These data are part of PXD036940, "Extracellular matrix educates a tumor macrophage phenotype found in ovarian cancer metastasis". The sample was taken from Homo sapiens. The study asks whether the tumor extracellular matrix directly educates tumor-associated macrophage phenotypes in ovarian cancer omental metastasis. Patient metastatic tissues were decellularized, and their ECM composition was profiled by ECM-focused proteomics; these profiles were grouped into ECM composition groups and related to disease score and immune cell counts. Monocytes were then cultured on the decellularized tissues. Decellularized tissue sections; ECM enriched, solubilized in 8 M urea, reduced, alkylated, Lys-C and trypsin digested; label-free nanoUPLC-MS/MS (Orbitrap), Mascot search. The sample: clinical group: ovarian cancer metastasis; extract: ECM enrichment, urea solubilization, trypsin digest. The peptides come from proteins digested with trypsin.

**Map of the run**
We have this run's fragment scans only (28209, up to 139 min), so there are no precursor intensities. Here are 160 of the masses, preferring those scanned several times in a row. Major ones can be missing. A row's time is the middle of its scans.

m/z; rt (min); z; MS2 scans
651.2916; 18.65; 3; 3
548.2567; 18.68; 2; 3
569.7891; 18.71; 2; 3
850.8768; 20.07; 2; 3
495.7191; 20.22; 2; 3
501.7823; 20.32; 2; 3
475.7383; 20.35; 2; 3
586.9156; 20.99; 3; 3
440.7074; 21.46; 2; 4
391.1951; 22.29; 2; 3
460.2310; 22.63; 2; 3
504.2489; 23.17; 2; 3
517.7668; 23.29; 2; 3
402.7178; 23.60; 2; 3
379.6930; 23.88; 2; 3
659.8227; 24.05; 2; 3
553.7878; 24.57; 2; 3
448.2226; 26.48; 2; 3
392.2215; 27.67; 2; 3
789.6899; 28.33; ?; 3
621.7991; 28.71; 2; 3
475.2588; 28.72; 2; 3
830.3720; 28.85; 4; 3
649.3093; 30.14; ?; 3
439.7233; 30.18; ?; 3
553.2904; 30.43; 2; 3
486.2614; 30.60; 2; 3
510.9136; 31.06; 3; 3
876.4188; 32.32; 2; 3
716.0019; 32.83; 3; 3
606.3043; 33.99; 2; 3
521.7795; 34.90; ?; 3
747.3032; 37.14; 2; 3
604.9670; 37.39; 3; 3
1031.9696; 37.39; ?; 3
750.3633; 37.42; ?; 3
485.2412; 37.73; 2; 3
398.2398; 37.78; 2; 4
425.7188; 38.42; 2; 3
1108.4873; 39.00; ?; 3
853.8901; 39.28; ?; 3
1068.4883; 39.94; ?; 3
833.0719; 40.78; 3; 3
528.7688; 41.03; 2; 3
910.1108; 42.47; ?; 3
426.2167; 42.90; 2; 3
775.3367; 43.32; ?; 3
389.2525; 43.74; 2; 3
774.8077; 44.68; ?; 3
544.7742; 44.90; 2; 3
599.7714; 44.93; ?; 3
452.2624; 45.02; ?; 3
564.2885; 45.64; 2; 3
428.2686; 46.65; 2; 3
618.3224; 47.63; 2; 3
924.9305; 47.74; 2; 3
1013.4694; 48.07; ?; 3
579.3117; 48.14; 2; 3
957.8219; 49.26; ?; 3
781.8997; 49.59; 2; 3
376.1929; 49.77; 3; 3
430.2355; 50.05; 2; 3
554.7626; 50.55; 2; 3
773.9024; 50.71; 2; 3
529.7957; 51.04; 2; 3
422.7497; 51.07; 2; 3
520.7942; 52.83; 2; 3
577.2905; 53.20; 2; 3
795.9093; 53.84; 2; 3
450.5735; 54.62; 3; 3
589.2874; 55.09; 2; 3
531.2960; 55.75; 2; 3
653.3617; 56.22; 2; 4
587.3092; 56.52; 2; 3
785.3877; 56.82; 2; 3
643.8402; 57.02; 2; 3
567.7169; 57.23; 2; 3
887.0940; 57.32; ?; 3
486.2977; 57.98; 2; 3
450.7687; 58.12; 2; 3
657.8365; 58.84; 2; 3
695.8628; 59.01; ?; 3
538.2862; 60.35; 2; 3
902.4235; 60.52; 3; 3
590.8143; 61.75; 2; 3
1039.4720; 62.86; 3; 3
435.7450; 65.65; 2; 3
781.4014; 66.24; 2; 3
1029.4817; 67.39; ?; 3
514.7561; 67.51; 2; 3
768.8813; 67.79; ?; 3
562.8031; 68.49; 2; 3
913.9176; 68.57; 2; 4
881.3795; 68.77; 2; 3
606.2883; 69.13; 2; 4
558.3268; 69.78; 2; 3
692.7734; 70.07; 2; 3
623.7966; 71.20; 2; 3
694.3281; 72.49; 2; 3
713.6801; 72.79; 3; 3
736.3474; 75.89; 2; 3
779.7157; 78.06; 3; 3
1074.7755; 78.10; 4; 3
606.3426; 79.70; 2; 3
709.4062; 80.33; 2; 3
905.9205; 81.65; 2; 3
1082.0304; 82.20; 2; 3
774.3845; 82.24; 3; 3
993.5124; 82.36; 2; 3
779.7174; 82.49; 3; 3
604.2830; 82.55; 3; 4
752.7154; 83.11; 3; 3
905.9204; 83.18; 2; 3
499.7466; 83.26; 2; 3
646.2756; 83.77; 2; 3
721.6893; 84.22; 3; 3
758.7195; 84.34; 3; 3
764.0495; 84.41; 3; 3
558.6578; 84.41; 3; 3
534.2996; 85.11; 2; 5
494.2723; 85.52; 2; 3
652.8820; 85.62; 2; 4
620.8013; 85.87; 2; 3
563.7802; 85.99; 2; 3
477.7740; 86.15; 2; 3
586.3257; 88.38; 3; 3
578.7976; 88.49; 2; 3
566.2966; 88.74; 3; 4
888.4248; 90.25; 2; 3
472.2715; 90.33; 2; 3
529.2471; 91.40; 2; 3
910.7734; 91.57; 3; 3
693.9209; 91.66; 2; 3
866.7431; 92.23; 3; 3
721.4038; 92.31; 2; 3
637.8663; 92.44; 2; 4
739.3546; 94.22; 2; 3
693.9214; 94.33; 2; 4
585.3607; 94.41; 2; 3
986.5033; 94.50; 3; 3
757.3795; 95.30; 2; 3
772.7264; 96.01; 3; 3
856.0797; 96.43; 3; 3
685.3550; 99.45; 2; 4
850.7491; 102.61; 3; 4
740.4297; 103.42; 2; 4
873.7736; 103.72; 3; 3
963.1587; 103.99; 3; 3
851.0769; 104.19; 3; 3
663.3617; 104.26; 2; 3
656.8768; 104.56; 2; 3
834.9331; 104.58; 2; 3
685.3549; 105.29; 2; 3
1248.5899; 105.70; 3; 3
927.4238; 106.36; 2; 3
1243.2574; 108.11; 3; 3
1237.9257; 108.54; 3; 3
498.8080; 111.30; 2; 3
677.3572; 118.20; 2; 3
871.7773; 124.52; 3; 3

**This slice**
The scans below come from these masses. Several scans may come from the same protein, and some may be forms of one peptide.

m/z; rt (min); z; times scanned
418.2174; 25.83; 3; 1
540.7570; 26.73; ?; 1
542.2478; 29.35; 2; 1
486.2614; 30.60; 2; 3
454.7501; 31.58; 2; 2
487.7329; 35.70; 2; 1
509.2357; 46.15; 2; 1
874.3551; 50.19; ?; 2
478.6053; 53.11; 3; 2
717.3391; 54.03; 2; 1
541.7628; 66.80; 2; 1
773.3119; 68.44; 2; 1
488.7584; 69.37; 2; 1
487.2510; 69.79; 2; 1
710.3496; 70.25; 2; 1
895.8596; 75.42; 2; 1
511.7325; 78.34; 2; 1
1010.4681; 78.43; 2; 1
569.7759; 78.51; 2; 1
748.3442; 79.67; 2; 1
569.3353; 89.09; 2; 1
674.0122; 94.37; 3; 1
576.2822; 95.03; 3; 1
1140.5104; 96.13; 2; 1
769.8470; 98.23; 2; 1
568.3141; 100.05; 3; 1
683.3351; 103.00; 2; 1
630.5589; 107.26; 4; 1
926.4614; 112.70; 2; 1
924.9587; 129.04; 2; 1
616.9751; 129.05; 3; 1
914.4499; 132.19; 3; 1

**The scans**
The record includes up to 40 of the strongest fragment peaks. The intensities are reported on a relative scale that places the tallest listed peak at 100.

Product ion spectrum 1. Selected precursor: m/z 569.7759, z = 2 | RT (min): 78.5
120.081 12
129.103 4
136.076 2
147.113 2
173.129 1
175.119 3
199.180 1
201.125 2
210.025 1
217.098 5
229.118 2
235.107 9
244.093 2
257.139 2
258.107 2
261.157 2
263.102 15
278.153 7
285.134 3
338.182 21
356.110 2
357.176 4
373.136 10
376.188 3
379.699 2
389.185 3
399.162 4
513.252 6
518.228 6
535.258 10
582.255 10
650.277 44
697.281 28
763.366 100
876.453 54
What each peak is: 120.081 imm(F), 129.103 y1-H2O+, 147.113 y1+, 201.125 DI-CO internal, 229.118 DI internal, 235.107 a2+, 244.093 DQ internal, 258.107 QE internal, 263.102 b2+, 278.153 y2+, 357.176 LDQ internal, 373.136 DQE internal, 376.188 b3+, 389.185 y3-H2O+, 518.228 y4-NH3+, 535.258 y4+, 650.277 y5+, 763.366 y6+, 876.453 y7+
Possible peptides:
1. FDILDQEMK, firm
Protein: Spectrin beta chain, erythrocytic (SPTB, P11277)

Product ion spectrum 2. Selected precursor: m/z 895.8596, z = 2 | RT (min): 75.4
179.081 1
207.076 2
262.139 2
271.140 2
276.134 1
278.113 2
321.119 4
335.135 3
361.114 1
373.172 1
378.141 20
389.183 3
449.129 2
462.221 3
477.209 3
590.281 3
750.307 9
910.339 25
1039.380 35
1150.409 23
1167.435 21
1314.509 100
What each peak is: 179.081 a1+, 207.076 b1+, 262.139 y2+, 271.140 NGV internal, 276.134 FQ internal, 321.119 b2+, 361.114 b3-NH3+, 373.172 y3-H2O+, 378.141 b3+, 449.129 C[+57.0215]C[+57.0215]Q internal, 462.221 y4+, 477.209 b4+, 590.281 y5+, 750.307 y6+, 910.339 y7+, 1039.380 y8+, 1150.409 y9-NH3+, 1167.435 y9+, 1314.509 y10+
Possible peptides:
1. [+43.0058]-YNGVFQEC[+57.0215]C[+57.0215]QAEDK, good
Protein: Albumin (ALB, P02769, Bos taurus), a common contaminant

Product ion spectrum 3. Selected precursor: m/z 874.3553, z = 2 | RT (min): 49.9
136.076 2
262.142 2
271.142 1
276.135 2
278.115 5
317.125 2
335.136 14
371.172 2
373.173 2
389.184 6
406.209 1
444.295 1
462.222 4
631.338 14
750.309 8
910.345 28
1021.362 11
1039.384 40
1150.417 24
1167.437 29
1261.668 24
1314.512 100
Against scan 2, this peptide measures about 43.01 Da lighter. Shared peaks include scan 2's y2+, y4+, y6+, y7+, y8+, y9+ and y10+. Moved by the same mass: scan 2's b2+ to 278.115, b3+ to 335.136.
What each peak is: 136.076 imm(Y), 262.142 y2+, 271.142 NGV internal, 276.135 FQ internal, 278.115 b2+, 317.125 b3-H2O+, 335.136 b3+, 373.173 y3-H2O+, 462.222 y4+, 750.309 y6+, 910.345 y7+, 1021.362 y8-H2O+, 1039.384 y8+, 1150.417 y9-NH3+, 1167.437 y9+, 1314.512 y10+
Possible peptides:
1. YNGVFQEC[+57.0215]C[+57.0215]QAEDK, firm
Protein: Albumin (ALB, P02769, Bos taurus), a common contaminant

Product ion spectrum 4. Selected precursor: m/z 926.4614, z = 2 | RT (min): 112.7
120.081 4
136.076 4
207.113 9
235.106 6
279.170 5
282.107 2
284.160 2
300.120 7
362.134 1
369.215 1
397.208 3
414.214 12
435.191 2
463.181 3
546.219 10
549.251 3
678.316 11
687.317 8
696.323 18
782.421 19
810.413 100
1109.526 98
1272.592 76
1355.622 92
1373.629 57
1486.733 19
What each peak is: 120.081 imm(F), 136.076 imm(Y), 207.113 SF-CO internal, 235.106 SF internal, 279.170 y2+, 282.107 PSD-H2O internal, 300.120 PSD internal, 397.208 PEGL internal, 414.214 b3+, 463.181 PSDY internal, 678.316 b12-H2O++, 687.317 b12++, 782.421 a7+, 810.413 b7+, 1109.526 b10+, 1272.592 b11+, 1355.622 b12-H2O+, 1373.629 b12+, 1486.733 b13+
Possible peptides:
1. YLHPEGLPSDYTISFL, good
Protein: Collagen alpha-1(XIV) chain (COL14A1, Q05707)

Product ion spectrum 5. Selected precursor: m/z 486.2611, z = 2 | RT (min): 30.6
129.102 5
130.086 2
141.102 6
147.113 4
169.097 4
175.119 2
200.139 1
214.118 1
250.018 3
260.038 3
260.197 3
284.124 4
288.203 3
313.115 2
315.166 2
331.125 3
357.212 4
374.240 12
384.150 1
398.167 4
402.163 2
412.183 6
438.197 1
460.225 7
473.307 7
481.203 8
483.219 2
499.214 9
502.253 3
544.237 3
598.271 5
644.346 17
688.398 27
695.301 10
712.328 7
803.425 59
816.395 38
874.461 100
What each peak is: 129.102 y1-H2O+, 130.086 y1-NH3+, 141.102 a2+, 147.113 y1+, 169.097 b2+, 260.197 y2+, 284.124 b3+, 315.166 KAD internal, 357.212 y3-H2O+, 398.167 b4+, 688.398 y6+, 695.301 b7-NH3+, 712.328 b7+, 803.425 y7+
Possible peptides:
1. APDNKADLK, tentative
2. ADPNKADLK, speculative
3. PADVNLSQK, speculative

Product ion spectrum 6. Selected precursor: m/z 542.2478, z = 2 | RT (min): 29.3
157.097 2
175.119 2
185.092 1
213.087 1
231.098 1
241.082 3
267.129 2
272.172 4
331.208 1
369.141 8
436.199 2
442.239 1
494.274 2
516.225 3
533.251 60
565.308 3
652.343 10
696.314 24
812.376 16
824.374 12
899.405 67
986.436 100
What each peak is: 157.097 a2+, 175.119 y1+, 185.092 b2+, 331.208 y3+, 494.274 y4+, 565.308 y5+, 652.343 y6+, 812.376 y7+, 899.405 y8+, 986.436 y9+
Possible peptides:
1. PSSC[+57.0215]SAYGVR, firm
Protein: Collagen alpha-1(XIV) chain (COL14A1, Q05707)

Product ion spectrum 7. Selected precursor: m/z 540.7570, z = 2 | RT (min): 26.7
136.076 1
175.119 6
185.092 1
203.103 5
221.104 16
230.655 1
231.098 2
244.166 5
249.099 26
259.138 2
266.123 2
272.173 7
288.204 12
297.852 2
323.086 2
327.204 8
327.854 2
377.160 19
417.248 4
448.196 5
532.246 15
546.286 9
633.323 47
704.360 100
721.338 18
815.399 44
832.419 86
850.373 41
What each peak is: 175.119 y1+, 221.104 a2+, 249.099 b2+, 266.123 HQ internal, 288.204 y2+, 377.160 b3+, 417.248 y3+, 448.196 b4+, 532.246 parent-NH3++, 546.286 y4+, 633.323 y5+, 704.360 y6+, 815.399 y7-NH3+, 832.419 y7+
Possible peptides:
1. [-17.0265]-QHQASEEIR, firm
Protein: Spectrin beta chain, erythrocytic (SPTB, P11277)

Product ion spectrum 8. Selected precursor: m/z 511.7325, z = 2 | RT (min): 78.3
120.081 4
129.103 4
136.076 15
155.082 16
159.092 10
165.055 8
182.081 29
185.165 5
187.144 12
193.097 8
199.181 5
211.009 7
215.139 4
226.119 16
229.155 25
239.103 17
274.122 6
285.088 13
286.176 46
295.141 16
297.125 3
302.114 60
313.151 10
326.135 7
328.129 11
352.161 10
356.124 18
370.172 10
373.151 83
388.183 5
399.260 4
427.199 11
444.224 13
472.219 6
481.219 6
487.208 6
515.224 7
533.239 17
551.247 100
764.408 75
What each peak is: 136.076 imm(Y), 155.082 PG internal, 159.092 imm(W), 182.081 y1+, 226.119 PGA internal, 239.103 y2+, 274.122 a2+, 302.114 b2+, 313.151 PGAS internal, 326.135 y3+, 370.172 PGASG internal, 373.151 b3+, 444.224 a4+, 472.219 b4+, 533.239 y6-H2O+, 551.247 y6+
Possible peptides:
1. WDAVPGASGY, firm
Protein: Collagen alpha-1(XIV) chain (COL14A1, Q05707)

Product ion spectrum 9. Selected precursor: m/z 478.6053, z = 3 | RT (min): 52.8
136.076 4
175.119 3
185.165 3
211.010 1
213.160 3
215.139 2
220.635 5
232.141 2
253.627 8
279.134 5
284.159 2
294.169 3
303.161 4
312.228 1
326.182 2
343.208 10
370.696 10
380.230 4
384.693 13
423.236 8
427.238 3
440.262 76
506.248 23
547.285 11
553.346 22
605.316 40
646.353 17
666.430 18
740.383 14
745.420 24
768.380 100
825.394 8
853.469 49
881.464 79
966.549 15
What each peak is: 136.076 imm(Y), 175.119 y1+, 220.635 y4++, 253.627 b4++, 294.169 b2+, 303.161 b5++, 326.182 y3-NH3+, 343.208 y3+, 384.693 b6++, 423.236 y4-NH3+, 440.262 y4+, 506.248 b4+, 553.346 y5+, 605.316 b5+, 666.430 y6+, 740.383 a6+, 768.380 b6+, 853.469 a7+, 881.464 b7+
Possible peptides:
1. HRPDVYLLPPAR, firm
Protein: Immunoglobulin heavy constant mu (IGHM, P01871) (or a close relative)

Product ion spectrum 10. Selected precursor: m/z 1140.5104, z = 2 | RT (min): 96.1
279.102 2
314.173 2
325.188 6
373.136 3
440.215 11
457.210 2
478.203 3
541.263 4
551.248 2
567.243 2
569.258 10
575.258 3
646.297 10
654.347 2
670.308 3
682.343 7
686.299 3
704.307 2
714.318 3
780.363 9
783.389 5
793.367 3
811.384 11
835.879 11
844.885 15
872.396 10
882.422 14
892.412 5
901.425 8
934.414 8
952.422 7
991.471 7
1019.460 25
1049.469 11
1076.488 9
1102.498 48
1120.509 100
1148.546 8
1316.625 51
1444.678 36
What each peak is: 279.102 y2+, 314.173 LEA internal, 325.188 PVQ internal, 373.136 QDE internal, 440.215 PVQD internal, 478.203 HPDQ internal, 567.243 PDQPE internal, 569.258 PVQDE internal, 575.258 PHPDQ internal, 646.297 b6+, 682.343 PVQDEL internal, 780.363 b14++, 835.879 b15-H2O++, 844.885 b15++, 872.396 b8+, 901.425 b16++, 991.471 a9+, 1019.460 b9+, 1102.498 b10-H2O+, 1120.509 b10+, 1316.625 b12+, 1444.678 b13+
Possible peptides:
1. APHPDQPEFTPVQDELEAME, firm
Protein: Collagen alpha-1(XIV) chain (COL14A1, Q05707)

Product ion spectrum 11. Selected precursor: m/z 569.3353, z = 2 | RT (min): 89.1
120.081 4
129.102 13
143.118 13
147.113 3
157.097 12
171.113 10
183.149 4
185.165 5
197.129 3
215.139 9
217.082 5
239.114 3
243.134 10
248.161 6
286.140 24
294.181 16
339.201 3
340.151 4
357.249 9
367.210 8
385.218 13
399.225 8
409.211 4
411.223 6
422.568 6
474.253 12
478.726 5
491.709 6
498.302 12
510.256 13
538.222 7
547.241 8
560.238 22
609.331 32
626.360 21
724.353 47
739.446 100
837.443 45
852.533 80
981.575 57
What each peak is: 129.102 a1+, 147.113 y1+, 157.097 b1+, 215.139 EI-CO internal, 239.114 HT internal, 243.134 EI internal, 248.161 y2+, 286.140 b2+, 367.210 y3-H2O+, 385.218 y3+, 399.225 b3+, 498.302 y4+, 609.331 y5-NH3+, 626.360 y5+, 739.446 y6+, 852.533 y7+, 981.575 y8+
Possible peptides:
1. [+43.0058]-LEILQIHTK, good
Protein: Transitional endoplasmic reticulum ATPase (VCP, P55072)

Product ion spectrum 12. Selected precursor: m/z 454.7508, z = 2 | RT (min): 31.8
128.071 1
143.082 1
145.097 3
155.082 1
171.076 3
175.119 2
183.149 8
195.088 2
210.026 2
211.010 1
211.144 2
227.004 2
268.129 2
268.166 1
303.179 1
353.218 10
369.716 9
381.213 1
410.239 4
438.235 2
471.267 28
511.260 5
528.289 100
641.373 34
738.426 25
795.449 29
What each peak is: none made
Possible peptides: no reliable match

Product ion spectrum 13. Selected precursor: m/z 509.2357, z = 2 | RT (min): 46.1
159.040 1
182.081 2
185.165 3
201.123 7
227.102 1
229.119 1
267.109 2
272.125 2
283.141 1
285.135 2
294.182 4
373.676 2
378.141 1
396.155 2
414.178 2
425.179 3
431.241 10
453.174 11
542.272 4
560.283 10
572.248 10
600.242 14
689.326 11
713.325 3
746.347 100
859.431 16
What each peak is: 159.040 b1+, 267.109 EH internal, 272.125 b2+, 285.135 HF internal, 294.182 y2+, 373.676 y6++, 378.141 EEH-H2O internal, 396.155 EEH internal, 414.178 EHF internal, 431.241 y3+, 453.174 GEEH internal, 542.272 y4-H2O+, 560.283 y4+, 689.326 y5+, 746.347 y6+, 859.431 y7+
Possible peptides:
1. [+43.0058]-DLGEEHFK, good
Protein: Albumin (ALB, P02769, Bos taurus), a common contaminant

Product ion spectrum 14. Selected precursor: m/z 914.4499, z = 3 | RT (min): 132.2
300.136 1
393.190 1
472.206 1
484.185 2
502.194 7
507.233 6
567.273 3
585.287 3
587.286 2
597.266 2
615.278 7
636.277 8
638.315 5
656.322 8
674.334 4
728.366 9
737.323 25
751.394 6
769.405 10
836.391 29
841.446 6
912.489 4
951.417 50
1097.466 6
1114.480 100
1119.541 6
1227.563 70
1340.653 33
What each peak is: 300.136 PMA internal, 393.190 y3+, 472.206 b5-H2O+, 502.194 PMASD internal, 507.233 y4+, 585.287 b6-H2O+, 615.278 PMASDL internal, 636.277 y5+, 656.322 b7-H2O+, 674.334 b7+, 737.323 y6+, 769.405 b8-H2O+, 836.391 y7+, 951.417 y8+, 1114.480 y9+, 1227.563 y10+, 1340.653 y11+
Possible peptides:
1. GTETTLALPMASDLLLYDVTENSMR, good
Protein: Collagen alpha-1(XIV) chain (COL14A1, Q05707)

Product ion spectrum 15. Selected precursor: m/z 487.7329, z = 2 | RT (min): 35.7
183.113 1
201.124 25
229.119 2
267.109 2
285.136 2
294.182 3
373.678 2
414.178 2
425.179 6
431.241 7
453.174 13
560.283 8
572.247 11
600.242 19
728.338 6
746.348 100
Relative to scan 13, the neutral mass is about 43.01 Da lighter. The peaks in common include scan 13's y2+, y3+, y4+, y6+ and y6++. Shifted by that mass: scan 13's b2+ to 229.119.
What each peak is: 201.124 a2+, 229.119 b2+, 267.109 EH internal, 285.136 HF internal, 294.182 y2+, 373.678 y6++, 414.178 EHF internal, 431.241 y3+, 453.174 GEEH internal, 560.283 y4+, 728.338 y6-H2O+, 746.348 y6+
Possible peptides:
1. DLGEEHFK, good
Protein: Albumin (ALB, P02769, Bos taurus), a common contaminant

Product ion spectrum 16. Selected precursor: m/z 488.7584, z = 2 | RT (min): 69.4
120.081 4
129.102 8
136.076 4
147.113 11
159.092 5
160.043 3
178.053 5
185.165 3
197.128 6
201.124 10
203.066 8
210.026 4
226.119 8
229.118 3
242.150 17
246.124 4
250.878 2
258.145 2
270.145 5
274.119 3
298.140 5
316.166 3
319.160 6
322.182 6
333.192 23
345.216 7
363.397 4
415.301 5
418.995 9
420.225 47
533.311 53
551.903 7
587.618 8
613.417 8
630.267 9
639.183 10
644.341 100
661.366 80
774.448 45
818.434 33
What each peak is: 129.102 y1-H2O+, 147.113 y1+, 159.092 imm(W), 201.124 SI internal, 203.066 b2+, 242.150 IQ internal, 246.124 SW-CO internal, 274.119 SW internal, 298.140 b3-H2O+, 316.166 y2-NH3+, 322.182 y5-H2O++, 333.192 y2+, 420.225 y3+, 533.311 y4+, 644.341 y5-NH3+, 661.366 y5+, 774.448 y6+
Possible peptides:
1. DSIQISWK, firm
Protein: Collagen alpha-1(XIV) chain (COL14A1, Q05707)

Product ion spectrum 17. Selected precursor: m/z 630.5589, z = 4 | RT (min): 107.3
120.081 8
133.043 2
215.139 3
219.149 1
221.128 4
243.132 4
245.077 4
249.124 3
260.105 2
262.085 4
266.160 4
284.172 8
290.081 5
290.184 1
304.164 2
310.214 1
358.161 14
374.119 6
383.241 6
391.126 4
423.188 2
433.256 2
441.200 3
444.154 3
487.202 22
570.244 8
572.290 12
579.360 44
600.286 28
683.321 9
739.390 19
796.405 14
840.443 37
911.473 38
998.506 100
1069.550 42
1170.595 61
What each peak is: 120.081 imm(F), 133.043 imm(C(cam)), 215.139 a2+, 221.128 TF-CO internal, 243.132 b2+, 245.077 ED internal, 249.124 TF internal, 260.105 VC[+57.0215] internal, 262.085 TC[+57.0215] internal, 266.160 y2-H2O+, 284.172 y2+, 290.081 C[+57.0215]E internal, 290.184 y5++, 358.161 b3+, 374.119 EDE internal, 383.241 y3+, 391.126 C[+57.0215]ET internal, 433.256 PVVH internal, 487.202 b4+, 572.290 a5+, 579.360 y5+, 600.286 b5+, 739.390 y6+, 796.405 b7-H2O+, 840.443 y7+, 911.473 y8+, 998.506 y9+, 1069.550 y10+, 1170.595 y11+
Possible peptides:
1. IEDELITFVC[+57.0215]ETASATC[+57.0215]PVVHK, firm
Protein: Collagen alpha-1(XIV) chain (COL14A1, Q05707)

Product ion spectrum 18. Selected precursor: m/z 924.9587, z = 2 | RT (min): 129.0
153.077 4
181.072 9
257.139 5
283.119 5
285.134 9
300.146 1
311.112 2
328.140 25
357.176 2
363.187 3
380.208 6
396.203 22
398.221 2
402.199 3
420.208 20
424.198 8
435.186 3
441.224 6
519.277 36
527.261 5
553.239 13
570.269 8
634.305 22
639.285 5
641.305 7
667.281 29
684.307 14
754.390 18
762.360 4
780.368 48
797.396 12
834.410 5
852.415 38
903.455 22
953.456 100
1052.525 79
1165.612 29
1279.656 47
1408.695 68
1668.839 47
What each peak is: 153.077 a1+, 181.072 b1+, 300.146 a2+, 328.140 b2+, 357.176 LEN internal, 363.187 y3+, 402.199 y4-H2O+, 420.208 y4+, 435.186 TAFD internal, 441.224 b3+, 519.277 y5+, 570.269 b4+, 634.305 y6+, 667.281 b5-NH3+, 684.307 b5+, 780.368 b6-NH3+, 797.396 b6+, 852.415 y8+, 953.456 y9+, 1052.525 y10+, 1165.612 y11+, 1279.656 y12+, 1408.695 y13+, 1668.839 y15+
Possible peptides:
1. [+43.0058]-HFLENLVTAFDVGSEK, good
Protein: Collagen alpha-1(XIV) chain (COL14A1, Q05707)

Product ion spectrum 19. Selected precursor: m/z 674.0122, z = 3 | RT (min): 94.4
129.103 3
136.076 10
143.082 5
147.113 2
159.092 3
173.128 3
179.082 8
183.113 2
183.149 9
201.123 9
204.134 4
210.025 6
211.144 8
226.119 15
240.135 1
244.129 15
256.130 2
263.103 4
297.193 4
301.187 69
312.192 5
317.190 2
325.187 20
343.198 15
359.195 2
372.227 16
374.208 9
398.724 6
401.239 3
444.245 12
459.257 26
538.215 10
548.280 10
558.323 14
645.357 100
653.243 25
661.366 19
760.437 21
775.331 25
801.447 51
What each peak is: 129.103 y1-H2O+, 136.076 imm(Y), 143.082 b1+, 147.113 y1+, 173.128 TV-CO internal, 183.113 TV-H2O internal, 183.149 PI-CO internal, 201.123 TV internal, 204.134 y2+, 211.144 PI internal, 226.119 b2-H2O+, 244.129 b2+, 256.130 SAP internal, 301.187 y3+, 312.192 TPI internal, 325.187 b3-H2O+, 343.198 b3+, 372.227 y4+, 374.208 PIY internal, 444.245 b4+, 459.257 y5+, 558.323 y6+, 645.357 y7+, 801.447 y9+
Possible peptides:
1. [+43.0058]-VTVTPIYTDGEGVSVSAPGK, good
Protein: Collagen alpha-1(XIV) chain (COL14A1, Q05707)

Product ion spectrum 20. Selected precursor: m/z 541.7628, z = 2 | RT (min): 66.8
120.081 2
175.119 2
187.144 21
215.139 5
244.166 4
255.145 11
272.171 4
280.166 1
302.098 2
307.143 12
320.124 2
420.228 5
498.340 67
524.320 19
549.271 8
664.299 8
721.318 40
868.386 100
What each peak is: 120.081 imm(F), 187.144 a2+, 215.139 b2+, 302.098 GDE internal, 307.143 y2+, 320.124 FGD internal, 420.228 y3+, 549.271 y4+, 664.299 y5+, 721.318 y6+, 868.386 y7+
Possible peptides:
1. TLFGDELC[+57.0215]K, firm
Protein: Albumin (ALB, P02769, Bos taurus), a common contaminant

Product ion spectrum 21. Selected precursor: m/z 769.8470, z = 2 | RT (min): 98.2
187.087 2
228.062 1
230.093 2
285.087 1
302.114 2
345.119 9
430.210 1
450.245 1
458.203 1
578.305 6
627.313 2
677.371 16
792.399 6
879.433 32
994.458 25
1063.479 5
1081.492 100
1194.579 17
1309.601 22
What each peak is: 230.093 b1+, 345.119 b2+, 430.210 a3+, 450.245 y3+, 458.203 b3+, 578.305 y4+, 677.371 y5+, 792.399 y6+, 879.433 y7+, 994.458 y8+, 1063.479 y9-H2O+, 1081.492 y9+, 1194.579 y10+, 1309.601 y11+
Possible peptides:
1. [+43.0058]-WDISDSDVQQFR, good
Protein: Collagen alpha-1(XIV) chain (COL14A1, Q05707)

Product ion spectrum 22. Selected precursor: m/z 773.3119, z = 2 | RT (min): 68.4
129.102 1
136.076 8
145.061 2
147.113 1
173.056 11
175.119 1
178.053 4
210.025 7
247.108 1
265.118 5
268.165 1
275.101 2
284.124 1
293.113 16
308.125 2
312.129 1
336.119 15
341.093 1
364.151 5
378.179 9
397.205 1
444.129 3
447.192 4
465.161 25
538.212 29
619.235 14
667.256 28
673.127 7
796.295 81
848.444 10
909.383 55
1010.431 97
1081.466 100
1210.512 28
What each peak is: 129.102 y1-H2O+, 136.076 imm(Y), 145.061 a1+, 147.113 y1+, 173.056 b1+, 265.118 YE-CO internal, 275.101 YE-H2O internal, 293.113 YE internal, 308.125 a2+, 336.119 b2+, 364.151 YEA internal, 378.179 y3+, 465.161 b3+, 538.212 y4+, 619.235 b5-H2O+, 667.256 y5+, 796.295 y6+, 909.383 y7+, 1010.431 y8+, 1081.466 y9+, 1210.512 y10+
Possible peptides:
1. [+43.0058]-EYEATLEEC[+57.0215]C[+57.0215]AK, good
Protein: Albumin (ALB, P02769, Bos taurus), a common contaminant

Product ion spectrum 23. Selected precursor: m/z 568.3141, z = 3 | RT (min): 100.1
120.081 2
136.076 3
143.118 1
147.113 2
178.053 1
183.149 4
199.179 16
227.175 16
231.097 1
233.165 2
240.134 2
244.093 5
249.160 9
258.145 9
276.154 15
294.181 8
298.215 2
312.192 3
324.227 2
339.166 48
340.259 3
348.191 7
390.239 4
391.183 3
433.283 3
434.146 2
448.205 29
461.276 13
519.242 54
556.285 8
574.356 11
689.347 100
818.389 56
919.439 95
What each peak is: 136.076 imm(Y), 147.113 y1+, 199.179 a2+, 227.175 b2+, 231.097 TE internal, 244.093 AGD internal, 258.145 y2-H2O+, 276.154 y2+, 294.181 PLT-H2O internal, 312.192 PLT internal, 340.259 b3+, 348.191 LYA internal, 390.239 ILY internal, 391.183 y3+, 448.205 y4+, 461.276 ILYA internal, 519.242 y5+, 556.285 y11-H2O++, 574.356 b5+, 689.347 y7+, 818.389 y8+, 919.439 y9+
Possible peptides:
1. LILYAPLTEGLAGDEK, firm
Protein: Collagen alpha-1(XIV) chain (COL14A1, Q05707)

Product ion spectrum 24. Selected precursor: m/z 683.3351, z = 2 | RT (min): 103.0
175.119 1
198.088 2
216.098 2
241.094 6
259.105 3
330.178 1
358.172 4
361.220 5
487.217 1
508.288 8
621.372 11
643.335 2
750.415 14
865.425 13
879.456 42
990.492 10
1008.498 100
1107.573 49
What each peak is: 175.119 y1+, 241.094 b2-H2O+, 259.105 b2+, 330.178 a3+, 358.172 b3+, 361.220 y3+, 487.217 b4+, 508.288 y4+, 621.372 y5+, 750.415 y6+, 879.456 y7+, 990.492 y8-H2O+, 1008.498 y8+, 1107.573 y9+
Possible peptides:
1. [+43.0058]-SQVEEELFSVR, good
Protein: Plectin (PLEC, Q15149)

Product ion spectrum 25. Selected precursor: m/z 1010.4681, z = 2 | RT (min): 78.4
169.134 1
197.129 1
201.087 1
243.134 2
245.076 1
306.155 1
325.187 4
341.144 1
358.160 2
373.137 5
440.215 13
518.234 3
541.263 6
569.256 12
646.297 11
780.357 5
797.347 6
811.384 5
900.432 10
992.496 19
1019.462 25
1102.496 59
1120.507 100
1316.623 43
Against scan 10, this peptide measures about 260.08 Da lighter. Recurring here: scan 10's b6+, b9+, b10+, b12+ and b14++.
What each peak is: 169.134 PV-CO internal, 197.129 PV internal, 201.087 y2-H2O+, 243.134 EL internal, 245.076 DE internal, 306.155 b3+, 325.187 PVQ internal, 341.144 PDQ internal, 358.160 DEL internal, 373.137 QDE internal, 440.215 PVQD internal, 518.234 b5+, 569.256 PVQDE internal, 646.297 b6+, 780.357 b14++, 900.432 y8+, 1019.462 b9+, 1102.496 b10-H2O+, 1120.507 b10+, 1316.623 b12+
Possible peptides:
1. APHPDQPEFTPVQDELEA, good
Protein: Collagen alpha-1(XIV) chain (COL14A1, Q05707)

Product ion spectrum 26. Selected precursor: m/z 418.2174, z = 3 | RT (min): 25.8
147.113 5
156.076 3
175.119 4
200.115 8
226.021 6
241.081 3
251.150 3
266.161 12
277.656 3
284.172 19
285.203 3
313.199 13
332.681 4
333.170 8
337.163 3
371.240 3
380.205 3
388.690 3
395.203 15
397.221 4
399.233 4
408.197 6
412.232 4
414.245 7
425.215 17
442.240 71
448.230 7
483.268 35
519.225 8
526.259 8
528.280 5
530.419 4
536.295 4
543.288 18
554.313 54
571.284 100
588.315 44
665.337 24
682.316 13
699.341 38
What each peak is: 147.113 y1+, 200.115 b1+, 266.161 y2-H2O+, 277.656 y5++, 284.172 y2+, 285.203 a2+, 313.199 b2+, 333.170 y6-NH3++, 337.163 AQH internal, 395.203 y3-NH3+, 408.197 AAQH internal, 412.232 y3+, 414.245 a3+, 425.215 b3-NH3+, 442.240 b3+, 483.268 y4+, 543.288 a4+, 571.284 b4+, 665.337 y6-NH3+, 682.316 b5-NH3+, 699.341 b5+
Possible peptides:
1. [+43.0058]-RLEEQAAQHK, good
Protein: Plectin (PLEC, Q15149)

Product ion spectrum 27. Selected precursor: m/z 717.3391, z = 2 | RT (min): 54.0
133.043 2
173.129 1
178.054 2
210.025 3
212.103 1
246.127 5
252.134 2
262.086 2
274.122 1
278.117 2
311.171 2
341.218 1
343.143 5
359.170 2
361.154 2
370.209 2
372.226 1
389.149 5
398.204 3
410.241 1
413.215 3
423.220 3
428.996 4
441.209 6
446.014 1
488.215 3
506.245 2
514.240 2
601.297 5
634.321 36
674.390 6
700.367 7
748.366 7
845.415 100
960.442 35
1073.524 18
What each peak is: 133.043 imm(C(cam)), 173.129 a2+, 212.103 PN internal, 246.127 C[+57.0215]I-CO internal, 262.086 TC[+57.0215] internal, 274.122 C[+57.0215]I internal, 343.143 b3-H2O+, 359.170 PNF internal, 361.154 b3+, 389.149 C[+57.0215]ID internal, 423.220 y3+, 488.215 PNFE internal, 634.321 y5+, 748.366 y6+, 845.415 y7+, 960.442 y8+, 1073.524 y9+
Possible peptides:
1. VTC[+57.0215]IDPNPNFEK, firm
Protein: Thiol S-methyltransferase TMT1A (TMT1A, Q9H8H3)

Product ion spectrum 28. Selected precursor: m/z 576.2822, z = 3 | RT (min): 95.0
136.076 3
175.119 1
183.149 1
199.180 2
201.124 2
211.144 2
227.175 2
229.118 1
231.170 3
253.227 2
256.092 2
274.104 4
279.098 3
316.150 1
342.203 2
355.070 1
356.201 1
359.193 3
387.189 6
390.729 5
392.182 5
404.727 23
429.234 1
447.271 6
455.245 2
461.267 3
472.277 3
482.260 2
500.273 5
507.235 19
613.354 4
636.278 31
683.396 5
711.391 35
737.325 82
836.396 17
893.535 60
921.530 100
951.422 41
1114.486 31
Compared with scan 14, the neutral mass is about 1014.50 Da lighter. Recurring here: that scan's y4+, y5+, y6+, y7+, y8+ and y9+.
What each peak is: 136.076 imm(Y), 175.119 y1+, 199.180 LL-CO internal, 201.124 VT internal, 227.175 LL internal, 229.118 DL internal, 256.092 b3-H2O+, 274.104 b3+, 279.098 YD internal, 316.150 SDL internal, 342.203 DLL internal, 359.193 a4+, 387.189 b4+, 392.182 LYD internal, 429.234 SDLL internal, 472.277 a5+, 482.260 b5-H2O+, 500.273 b5+, 507.235 y4+, 613.354 b6+, 636.278 y5+, 737.325 y6+, 836.396 y7+, 951.422 y8+, 1114.486 y9+
Possible peptides:
1. ASDLLLYDVTENSMR, firm
Protein: Collagen alpha-1(XIV) chain (COL14A1, Q05707)

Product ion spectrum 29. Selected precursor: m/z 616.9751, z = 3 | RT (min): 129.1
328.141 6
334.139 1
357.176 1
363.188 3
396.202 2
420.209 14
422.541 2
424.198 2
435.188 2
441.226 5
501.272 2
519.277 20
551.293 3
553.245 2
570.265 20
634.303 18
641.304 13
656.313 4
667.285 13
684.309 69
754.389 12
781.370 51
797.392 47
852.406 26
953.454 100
Same neutral mass as scan 18, at another charge and at about the same time. The peaks in common include that scan's b5+, b6+, y3+, y4+, y5+, y6+, y8+ and y9+.
What each peak is: 328.141 b2+, 334.139 AFD internal, 357.176 LEN internal, 363.188 y3+, 420.209 y4+, 435.188 TAFD internal, 441.226 b3+, 501.272 y5-H2O+, 519.277 y5+, 570.265 b4+, 634.303 y6+, 656.313 a5+, 667.285 b5-NH3+, 684.309 b5+, 781.370 y7+, 797.392 b6+, 852.406 y8+, 953.454 y9+
Possible peptides:
1. [+43.0058]-HFLENLVTAFDVGSEK, good
Protein: Collagen alpha-1(XIV) chain (COL14A1, Q05707)

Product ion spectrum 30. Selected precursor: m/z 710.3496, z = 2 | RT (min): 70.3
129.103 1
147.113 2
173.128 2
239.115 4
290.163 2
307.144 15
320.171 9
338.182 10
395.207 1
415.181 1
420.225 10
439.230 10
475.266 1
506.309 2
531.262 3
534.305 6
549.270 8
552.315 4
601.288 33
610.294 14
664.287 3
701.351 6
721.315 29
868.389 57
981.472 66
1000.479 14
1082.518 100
Relative to scan 20, the neutral mass is about 337.17 Da heavier. Recurring here: that scan's y2+, y3+, y4+, y6+ and y7+. Moved by the same mass: that scan's b2+ to 552.315 (b5+ here).
What each peak is: 129.103 y1-H2O+, 147.113 y1+, 173.128 a2+, 239.115 HT internal, 307.144 y2+, 320.171 b3-H2O+, 338.182 b3+, 415.181 GDEL internal, 420.225 y3+, 439.230 b4+, 531.262 y4-H2O+, 534.305 b5-H2O+, 549.270 y4+, 552.315 b5+, 601.288 y10-H2O++, 610.294 y10++, 701.351 parent-H2O++, 721.315 y6+, 868.389 y7+, 981.472 y8+, 1000.479 b9+, 1082.518 y9+
Possible peptides:
1. SLHTLFGDELC[+57.0215]K, firm
Protein: Albumin (ALB, P02769, Bos taurus), a common contaminant

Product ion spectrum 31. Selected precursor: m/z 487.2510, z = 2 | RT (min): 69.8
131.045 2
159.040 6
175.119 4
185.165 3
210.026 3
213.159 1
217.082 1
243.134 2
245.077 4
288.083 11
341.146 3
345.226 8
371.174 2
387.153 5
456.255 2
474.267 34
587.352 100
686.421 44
What each peak is: 131.045 a1+, 159.040 b1+, 175.119 y1+, 185.165 VI-CO internal, 213.159 VI internal, 243.134 IE internal, 288.083 b2+, 345.226 y3+, 387.153 b3+, 456.255 y4-H2O+, 474.267 y4+, 587.352 y5+, 686.421 y6+
Possible peptides:
1. [+43.0058]-DEVIEAVR, good
Protein: Collagen alpha-1(XIV) chain (COL14A1, Q05707)

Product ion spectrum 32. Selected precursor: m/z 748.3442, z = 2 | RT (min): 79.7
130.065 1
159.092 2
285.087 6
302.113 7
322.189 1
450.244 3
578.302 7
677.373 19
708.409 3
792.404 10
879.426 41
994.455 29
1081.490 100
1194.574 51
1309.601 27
Compared with scan 21, the neutral mass is about 43.01 Da lighter. Recurring here: scan 21's y4+, y5+, y6+, y7+, y8+, y9+, y10+ and y11+. Shifted by that mass: scan 21's b2+ to 302.113.
What each peak is: 159.092 imm(W), 302.113 b2+, 322.189 y2+, 450.244 y3+, 578.302 y4+, 677.373 y5+, 792.404 y6+, 879.426 y7+, 994.455 y8+, 1081.490 y9+, 1194.574 y10+, 1309.601 y11+
Possible peptides:
1. WDISDSDVQQFR, firm
Protein: Collagen alpha-1(XIV) chain (COL14A1, Q05707)

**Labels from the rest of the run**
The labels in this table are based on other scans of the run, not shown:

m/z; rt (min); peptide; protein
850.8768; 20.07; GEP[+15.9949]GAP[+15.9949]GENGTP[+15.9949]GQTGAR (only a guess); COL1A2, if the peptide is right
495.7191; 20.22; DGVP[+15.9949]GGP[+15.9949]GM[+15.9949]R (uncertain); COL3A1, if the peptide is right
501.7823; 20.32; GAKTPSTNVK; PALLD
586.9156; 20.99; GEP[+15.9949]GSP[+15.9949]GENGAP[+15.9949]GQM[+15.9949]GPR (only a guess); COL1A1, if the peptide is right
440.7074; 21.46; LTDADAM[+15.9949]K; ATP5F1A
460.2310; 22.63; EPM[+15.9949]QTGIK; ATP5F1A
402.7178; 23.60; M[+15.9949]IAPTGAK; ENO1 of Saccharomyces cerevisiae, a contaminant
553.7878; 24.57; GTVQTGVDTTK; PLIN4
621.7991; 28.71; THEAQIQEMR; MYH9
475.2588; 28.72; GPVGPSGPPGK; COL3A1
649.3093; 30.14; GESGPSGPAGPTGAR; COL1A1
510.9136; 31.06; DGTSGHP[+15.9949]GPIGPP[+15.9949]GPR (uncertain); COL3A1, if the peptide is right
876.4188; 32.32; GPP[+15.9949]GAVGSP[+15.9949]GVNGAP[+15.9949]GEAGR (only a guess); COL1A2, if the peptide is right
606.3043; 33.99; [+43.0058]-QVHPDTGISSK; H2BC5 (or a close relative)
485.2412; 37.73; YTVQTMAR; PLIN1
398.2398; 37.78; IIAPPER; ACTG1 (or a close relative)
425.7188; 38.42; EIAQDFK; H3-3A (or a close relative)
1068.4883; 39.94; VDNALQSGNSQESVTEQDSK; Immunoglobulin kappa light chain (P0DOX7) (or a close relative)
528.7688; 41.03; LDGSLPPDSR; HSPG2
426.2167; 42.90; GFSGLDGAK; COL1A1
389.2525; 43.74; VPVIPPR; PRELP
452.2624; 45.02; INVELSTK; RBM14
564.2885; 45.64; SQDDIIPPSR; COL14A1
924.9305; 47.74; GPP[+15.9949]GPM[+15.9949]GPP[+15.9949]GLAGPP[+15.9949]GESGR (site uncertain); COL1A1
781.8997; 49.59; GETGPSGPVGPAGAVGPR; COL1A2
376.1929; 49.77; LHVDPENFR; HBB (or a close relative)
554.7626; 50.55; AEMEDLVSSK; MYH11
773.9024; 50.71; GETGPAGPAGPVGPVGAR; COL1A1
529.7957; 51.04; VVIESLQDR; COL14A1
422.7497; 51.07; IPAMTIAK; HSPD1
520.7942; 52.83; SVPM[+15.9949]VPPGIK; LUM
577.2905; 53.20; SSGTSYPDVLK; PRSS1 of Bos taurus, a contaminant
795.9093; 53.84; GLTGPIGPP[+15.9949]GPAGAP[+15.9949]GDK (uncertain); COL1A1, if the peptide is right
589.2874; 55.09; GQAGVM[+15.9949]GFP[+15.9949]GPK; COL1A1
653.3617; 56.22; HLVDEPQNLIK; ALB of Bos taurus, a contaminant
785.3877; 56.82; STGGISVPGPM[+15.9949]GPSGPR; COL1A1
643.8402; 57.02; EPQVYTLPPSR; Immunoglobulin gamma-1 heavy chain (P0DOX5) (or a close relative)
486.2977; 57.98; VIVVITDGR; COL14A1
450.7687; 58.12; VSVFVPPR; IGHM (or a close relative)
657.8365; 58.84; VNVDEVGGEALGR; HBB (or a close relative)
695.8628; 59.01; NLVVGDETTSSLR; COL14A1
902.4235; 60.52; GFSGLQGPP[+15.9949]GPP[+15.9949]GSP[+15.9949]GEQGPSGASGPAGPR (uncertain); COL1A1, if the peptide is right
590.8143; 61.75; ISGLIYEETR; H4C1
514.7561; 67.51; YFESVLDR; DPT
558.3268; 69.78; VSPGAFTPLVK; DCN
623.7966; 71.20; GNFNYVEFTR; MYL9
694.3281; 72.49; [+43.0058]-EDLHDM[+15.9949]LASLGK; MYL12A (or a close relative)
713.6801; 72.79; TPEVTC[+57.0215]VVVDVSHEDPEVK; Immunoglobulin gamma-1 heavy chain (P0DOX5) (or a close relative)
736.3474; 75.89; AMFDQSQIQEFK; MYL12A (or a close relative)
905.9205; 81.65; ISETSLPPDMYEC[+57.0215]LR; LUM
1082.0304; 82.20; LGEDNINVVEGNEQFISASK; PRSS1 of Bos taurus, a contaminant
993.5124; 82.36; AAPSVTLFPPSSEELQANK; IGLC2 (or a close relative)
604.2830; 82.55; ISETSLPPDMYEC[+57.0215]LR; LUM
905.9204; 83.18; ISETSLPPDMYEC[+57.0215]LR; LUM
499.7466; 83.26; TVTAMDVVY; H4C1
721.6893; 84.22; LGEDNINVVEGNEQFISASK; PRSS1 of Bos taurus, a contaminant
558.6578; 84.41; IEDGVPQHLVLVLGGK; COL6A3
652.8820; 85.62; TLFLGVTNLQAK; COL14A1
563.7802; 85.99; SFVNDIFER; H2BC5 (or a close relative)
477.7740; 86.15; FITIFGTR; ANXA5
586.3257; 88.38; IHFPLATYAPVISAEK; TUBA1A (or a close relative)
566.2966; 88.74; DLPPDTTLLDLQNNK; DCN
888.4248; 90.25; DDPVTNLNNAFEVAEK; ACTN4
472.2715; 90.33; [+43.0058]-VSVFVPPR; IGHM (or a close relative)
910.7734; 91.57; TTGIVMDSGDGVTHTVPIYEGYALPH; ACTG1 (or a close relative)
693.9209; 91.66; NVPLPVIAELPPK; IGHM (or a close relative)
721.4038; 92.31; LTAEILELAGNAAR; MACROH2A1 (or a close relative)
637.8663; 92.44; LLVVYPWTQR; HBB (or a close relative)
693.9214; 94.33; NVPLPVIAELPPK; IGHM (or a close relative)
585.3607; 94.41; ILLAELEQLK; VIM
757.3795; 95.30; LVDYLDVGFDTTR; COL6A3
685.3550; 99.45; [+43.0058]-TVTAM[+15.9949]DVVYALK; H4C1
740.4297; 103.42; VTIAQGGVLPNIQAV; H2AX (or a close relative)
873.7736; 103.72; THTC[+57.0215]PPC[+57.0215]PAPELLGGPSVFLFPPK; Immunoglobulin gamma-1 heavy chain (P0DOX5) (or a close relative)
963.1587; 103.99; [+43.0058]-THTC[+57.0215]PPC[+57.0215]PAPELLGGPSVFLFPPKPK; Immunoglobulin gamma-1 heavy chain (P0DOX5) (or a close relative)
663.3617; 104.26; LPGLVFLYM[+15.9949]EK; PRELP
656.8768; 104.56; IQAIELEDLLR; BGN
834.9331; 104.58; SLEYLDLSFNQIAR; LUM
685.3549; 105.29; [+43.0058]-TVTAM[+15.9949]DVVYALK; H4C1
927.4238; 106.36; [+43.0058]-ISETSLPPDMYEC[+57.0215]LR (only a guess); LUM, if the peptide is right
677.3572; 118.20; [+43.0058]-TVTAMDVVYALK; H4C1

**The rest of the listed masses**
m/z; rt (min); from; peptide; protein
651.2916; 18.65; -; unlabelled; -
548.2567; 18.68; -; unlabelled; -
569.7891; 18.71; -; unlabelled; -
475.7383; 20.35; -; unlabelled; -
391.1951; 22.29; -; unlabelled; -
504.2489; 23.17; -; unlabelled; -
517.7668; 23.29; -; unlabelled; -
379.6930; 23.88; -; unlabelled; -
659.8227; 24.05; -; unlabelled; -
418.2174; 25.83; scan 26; [+43.0058]-RLEEQAAQHK; PLEC
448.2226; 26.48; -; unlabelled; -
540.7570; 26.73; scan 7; [-17.0265]-QHQASEEIR; SPTB
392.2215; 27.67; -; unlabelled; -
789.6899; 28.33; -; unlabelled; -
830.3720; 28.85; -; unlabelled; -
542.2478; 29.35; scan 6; PSSC[+57.0215]SAYGVR; COL14A1
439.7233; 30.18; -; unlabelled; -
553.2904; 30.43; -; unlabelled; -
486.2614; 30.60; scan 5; APDNKADLK (uncertain); -
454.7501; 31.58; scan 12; unlabelled; -
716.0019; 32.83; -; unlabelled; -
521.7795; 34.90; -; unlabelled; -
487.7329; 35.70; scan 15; DLGEEHFK; ALB of Bos taurus, a contaminant
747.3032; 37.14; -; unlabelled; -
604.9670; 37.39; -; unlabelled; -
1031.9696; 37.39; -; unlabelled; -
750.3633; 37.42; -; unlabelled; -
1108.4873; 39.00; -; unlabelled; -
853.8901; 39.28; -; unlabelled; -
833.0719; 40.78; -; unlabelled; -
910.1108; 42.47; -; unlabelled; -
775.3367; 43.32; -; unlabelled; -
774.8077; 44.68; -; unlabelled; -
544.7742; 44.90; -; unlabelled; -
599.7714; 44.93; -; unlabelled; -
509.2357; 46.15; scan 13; [+43.0058]-DLGEEHFK; ALB of Bos taurus, a contaminant
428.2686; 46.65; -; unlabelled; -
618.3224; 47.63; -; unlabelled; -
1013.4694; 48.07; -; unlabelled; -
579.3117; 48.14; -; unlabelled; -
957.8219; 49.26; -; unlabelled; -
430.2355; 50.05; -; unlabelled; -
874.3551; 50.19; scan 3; YNGVFQEC[+57.0215]C[+57.0215]QAEDK; ALB of Bos taurus, a contaminant
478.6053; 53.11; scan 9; HRPDVYLLPPAR; IGHM (or a close relative)
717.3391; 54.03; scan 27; VTC[+57.0215]IDPNPNFEK; TMT1A
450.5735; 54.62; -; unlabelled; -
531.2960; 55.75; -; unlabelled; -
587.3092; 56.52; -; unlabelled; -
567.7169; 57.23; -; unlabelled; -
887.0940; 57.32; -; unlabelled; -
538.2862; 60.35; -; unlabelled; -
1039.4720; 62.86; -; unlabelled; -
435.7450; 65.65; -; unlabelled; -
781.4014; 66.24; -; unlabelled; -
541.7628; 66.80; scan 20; TLFGDELC[+57.0215]K; ALB of Bos taurus, a contaminant
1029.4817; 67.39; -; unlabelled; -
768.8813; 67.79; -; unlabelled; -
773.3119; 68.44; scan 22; [+43.0058]-EYEATLEEC[+57.0215]C[+57.0215]AK; ALB of Bos taurus, a contaminant
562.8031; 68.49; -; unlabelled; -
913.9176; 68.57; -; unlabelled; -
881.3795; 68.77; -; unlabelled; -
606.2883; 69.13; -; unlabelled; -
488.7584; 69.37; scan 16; DSIQISWK; COL14A1
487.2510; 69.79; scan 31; [+43.0058]-DEVIEAVR; COL14A1
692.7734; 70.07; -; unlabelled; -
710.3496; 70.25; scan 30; SLHTLFGDELC[+57.0215]K; ALB of Bos taurus, a contaminant
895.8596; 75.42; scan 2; [+43.0058]-YNGVFQEC[+57.0215]C[+57.0215]QAEDK; ALB of Bos taurus, a contaminant
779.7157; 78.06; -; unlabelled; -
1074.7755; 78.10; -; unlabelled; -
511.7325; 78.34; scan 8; WDAVPGASGY; COL14A1
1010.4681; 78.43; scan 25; APHPDQPEFTPVQDELEA; COL14A1
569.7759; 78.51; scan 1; FDILDQEMK; SPTB
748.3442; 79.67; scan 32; WDISDSDVQQFR; COL14A1
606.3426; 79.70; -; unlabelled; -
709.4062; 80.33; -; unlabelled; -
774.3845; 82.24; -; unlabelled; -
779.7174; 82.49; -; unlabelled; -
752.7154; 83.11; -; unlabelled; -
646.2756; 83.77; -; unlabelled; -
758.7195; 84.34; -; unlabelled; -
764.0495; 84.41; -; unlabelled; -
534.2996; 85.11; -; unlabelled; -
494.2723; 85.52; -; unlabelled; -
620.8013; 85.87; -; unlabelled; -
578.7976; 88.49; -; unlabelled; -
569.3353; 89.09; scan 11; [+43.0058]-LEILQIHTK; VCP
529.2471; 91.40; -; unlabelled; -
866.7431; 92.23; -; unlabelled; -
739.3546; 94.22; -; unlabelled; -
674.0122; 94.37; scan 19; [+43.0058]-VTVTPIYTDGEGVSVSAPGK; COL14A1
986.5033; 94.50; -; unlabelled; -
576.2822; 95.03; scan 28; ASDLLLYDVTENSMR; COL14A1
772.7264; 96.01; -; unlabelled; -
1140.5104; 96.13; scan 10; APHPDQPEFTPVQDELEAME; COL14A1
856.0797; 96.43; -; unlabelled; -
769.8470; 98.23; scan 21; [+43.0058]-WDISDSDVQQFR; COL14A1
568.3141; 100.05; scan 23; LILYAPLTEGLAGDEK; COL14A1
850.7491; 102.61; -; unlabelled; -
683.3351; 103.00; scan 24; [+43.0058]-SQVEEELFSVR; PLEC
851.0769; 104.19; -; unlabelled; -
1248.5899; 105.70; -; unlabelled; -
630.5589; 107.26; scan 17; IEDELITFVC[+57.0215]ETASATC[+57.0215]PVVHK; COL14A1
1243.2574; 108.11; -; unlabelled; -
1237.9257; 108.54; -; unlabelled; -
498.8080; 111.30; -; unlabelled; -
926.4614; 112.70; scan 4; YLHPEGLPSDYTISFL; COL14A1
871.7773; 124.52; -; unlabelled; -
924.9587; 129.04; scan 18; [+43.0058]-HFLENLVTAFDVGSEK; COL14A1
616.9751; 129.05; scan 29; [+43.0058]-HFLENLVTAFDVGSEK; COL14A1
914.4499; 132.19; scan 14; GTETTLALPMASDLLLYDVTENSMR; COL14A1

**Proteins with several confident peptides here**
- Scans 1 and 7: 2 peptides of Spectrin beta chain, erythrocytic (SPTB, P11277). These scans cover residues 890-898 and 1973-1981 of its 2137 residues.
- Scans 2, 3, 13, 15, 20, 22 and 30: 5 peptides of Albumin (ALB, P02769, Bos taurus), a common contaminant. These scans cover residues 37-44, 89-100, 184-197 and 375-386 of its 607 residues.
- Scans 4, 6, 8, 10, 14, 16, 17, 18, 19, 21, 23, 25, 28, 29, 31 and 32: 14 peptides of Collagen alpha-1(XIV) chain (COL14A1, Q05707). These scans cover residues 44-51, 179-194, 219-226, 436-460, 463-488, 755-766, 806-825, 1201-1222, 1276-1291 and 1761-1790 of its 1796 residues.
- Scans 24 and 26: 2 peptides of Plectin (PLEC, Q15149). These scans cover residues 2016-2025 and 2361-2371 of its 4684 residues.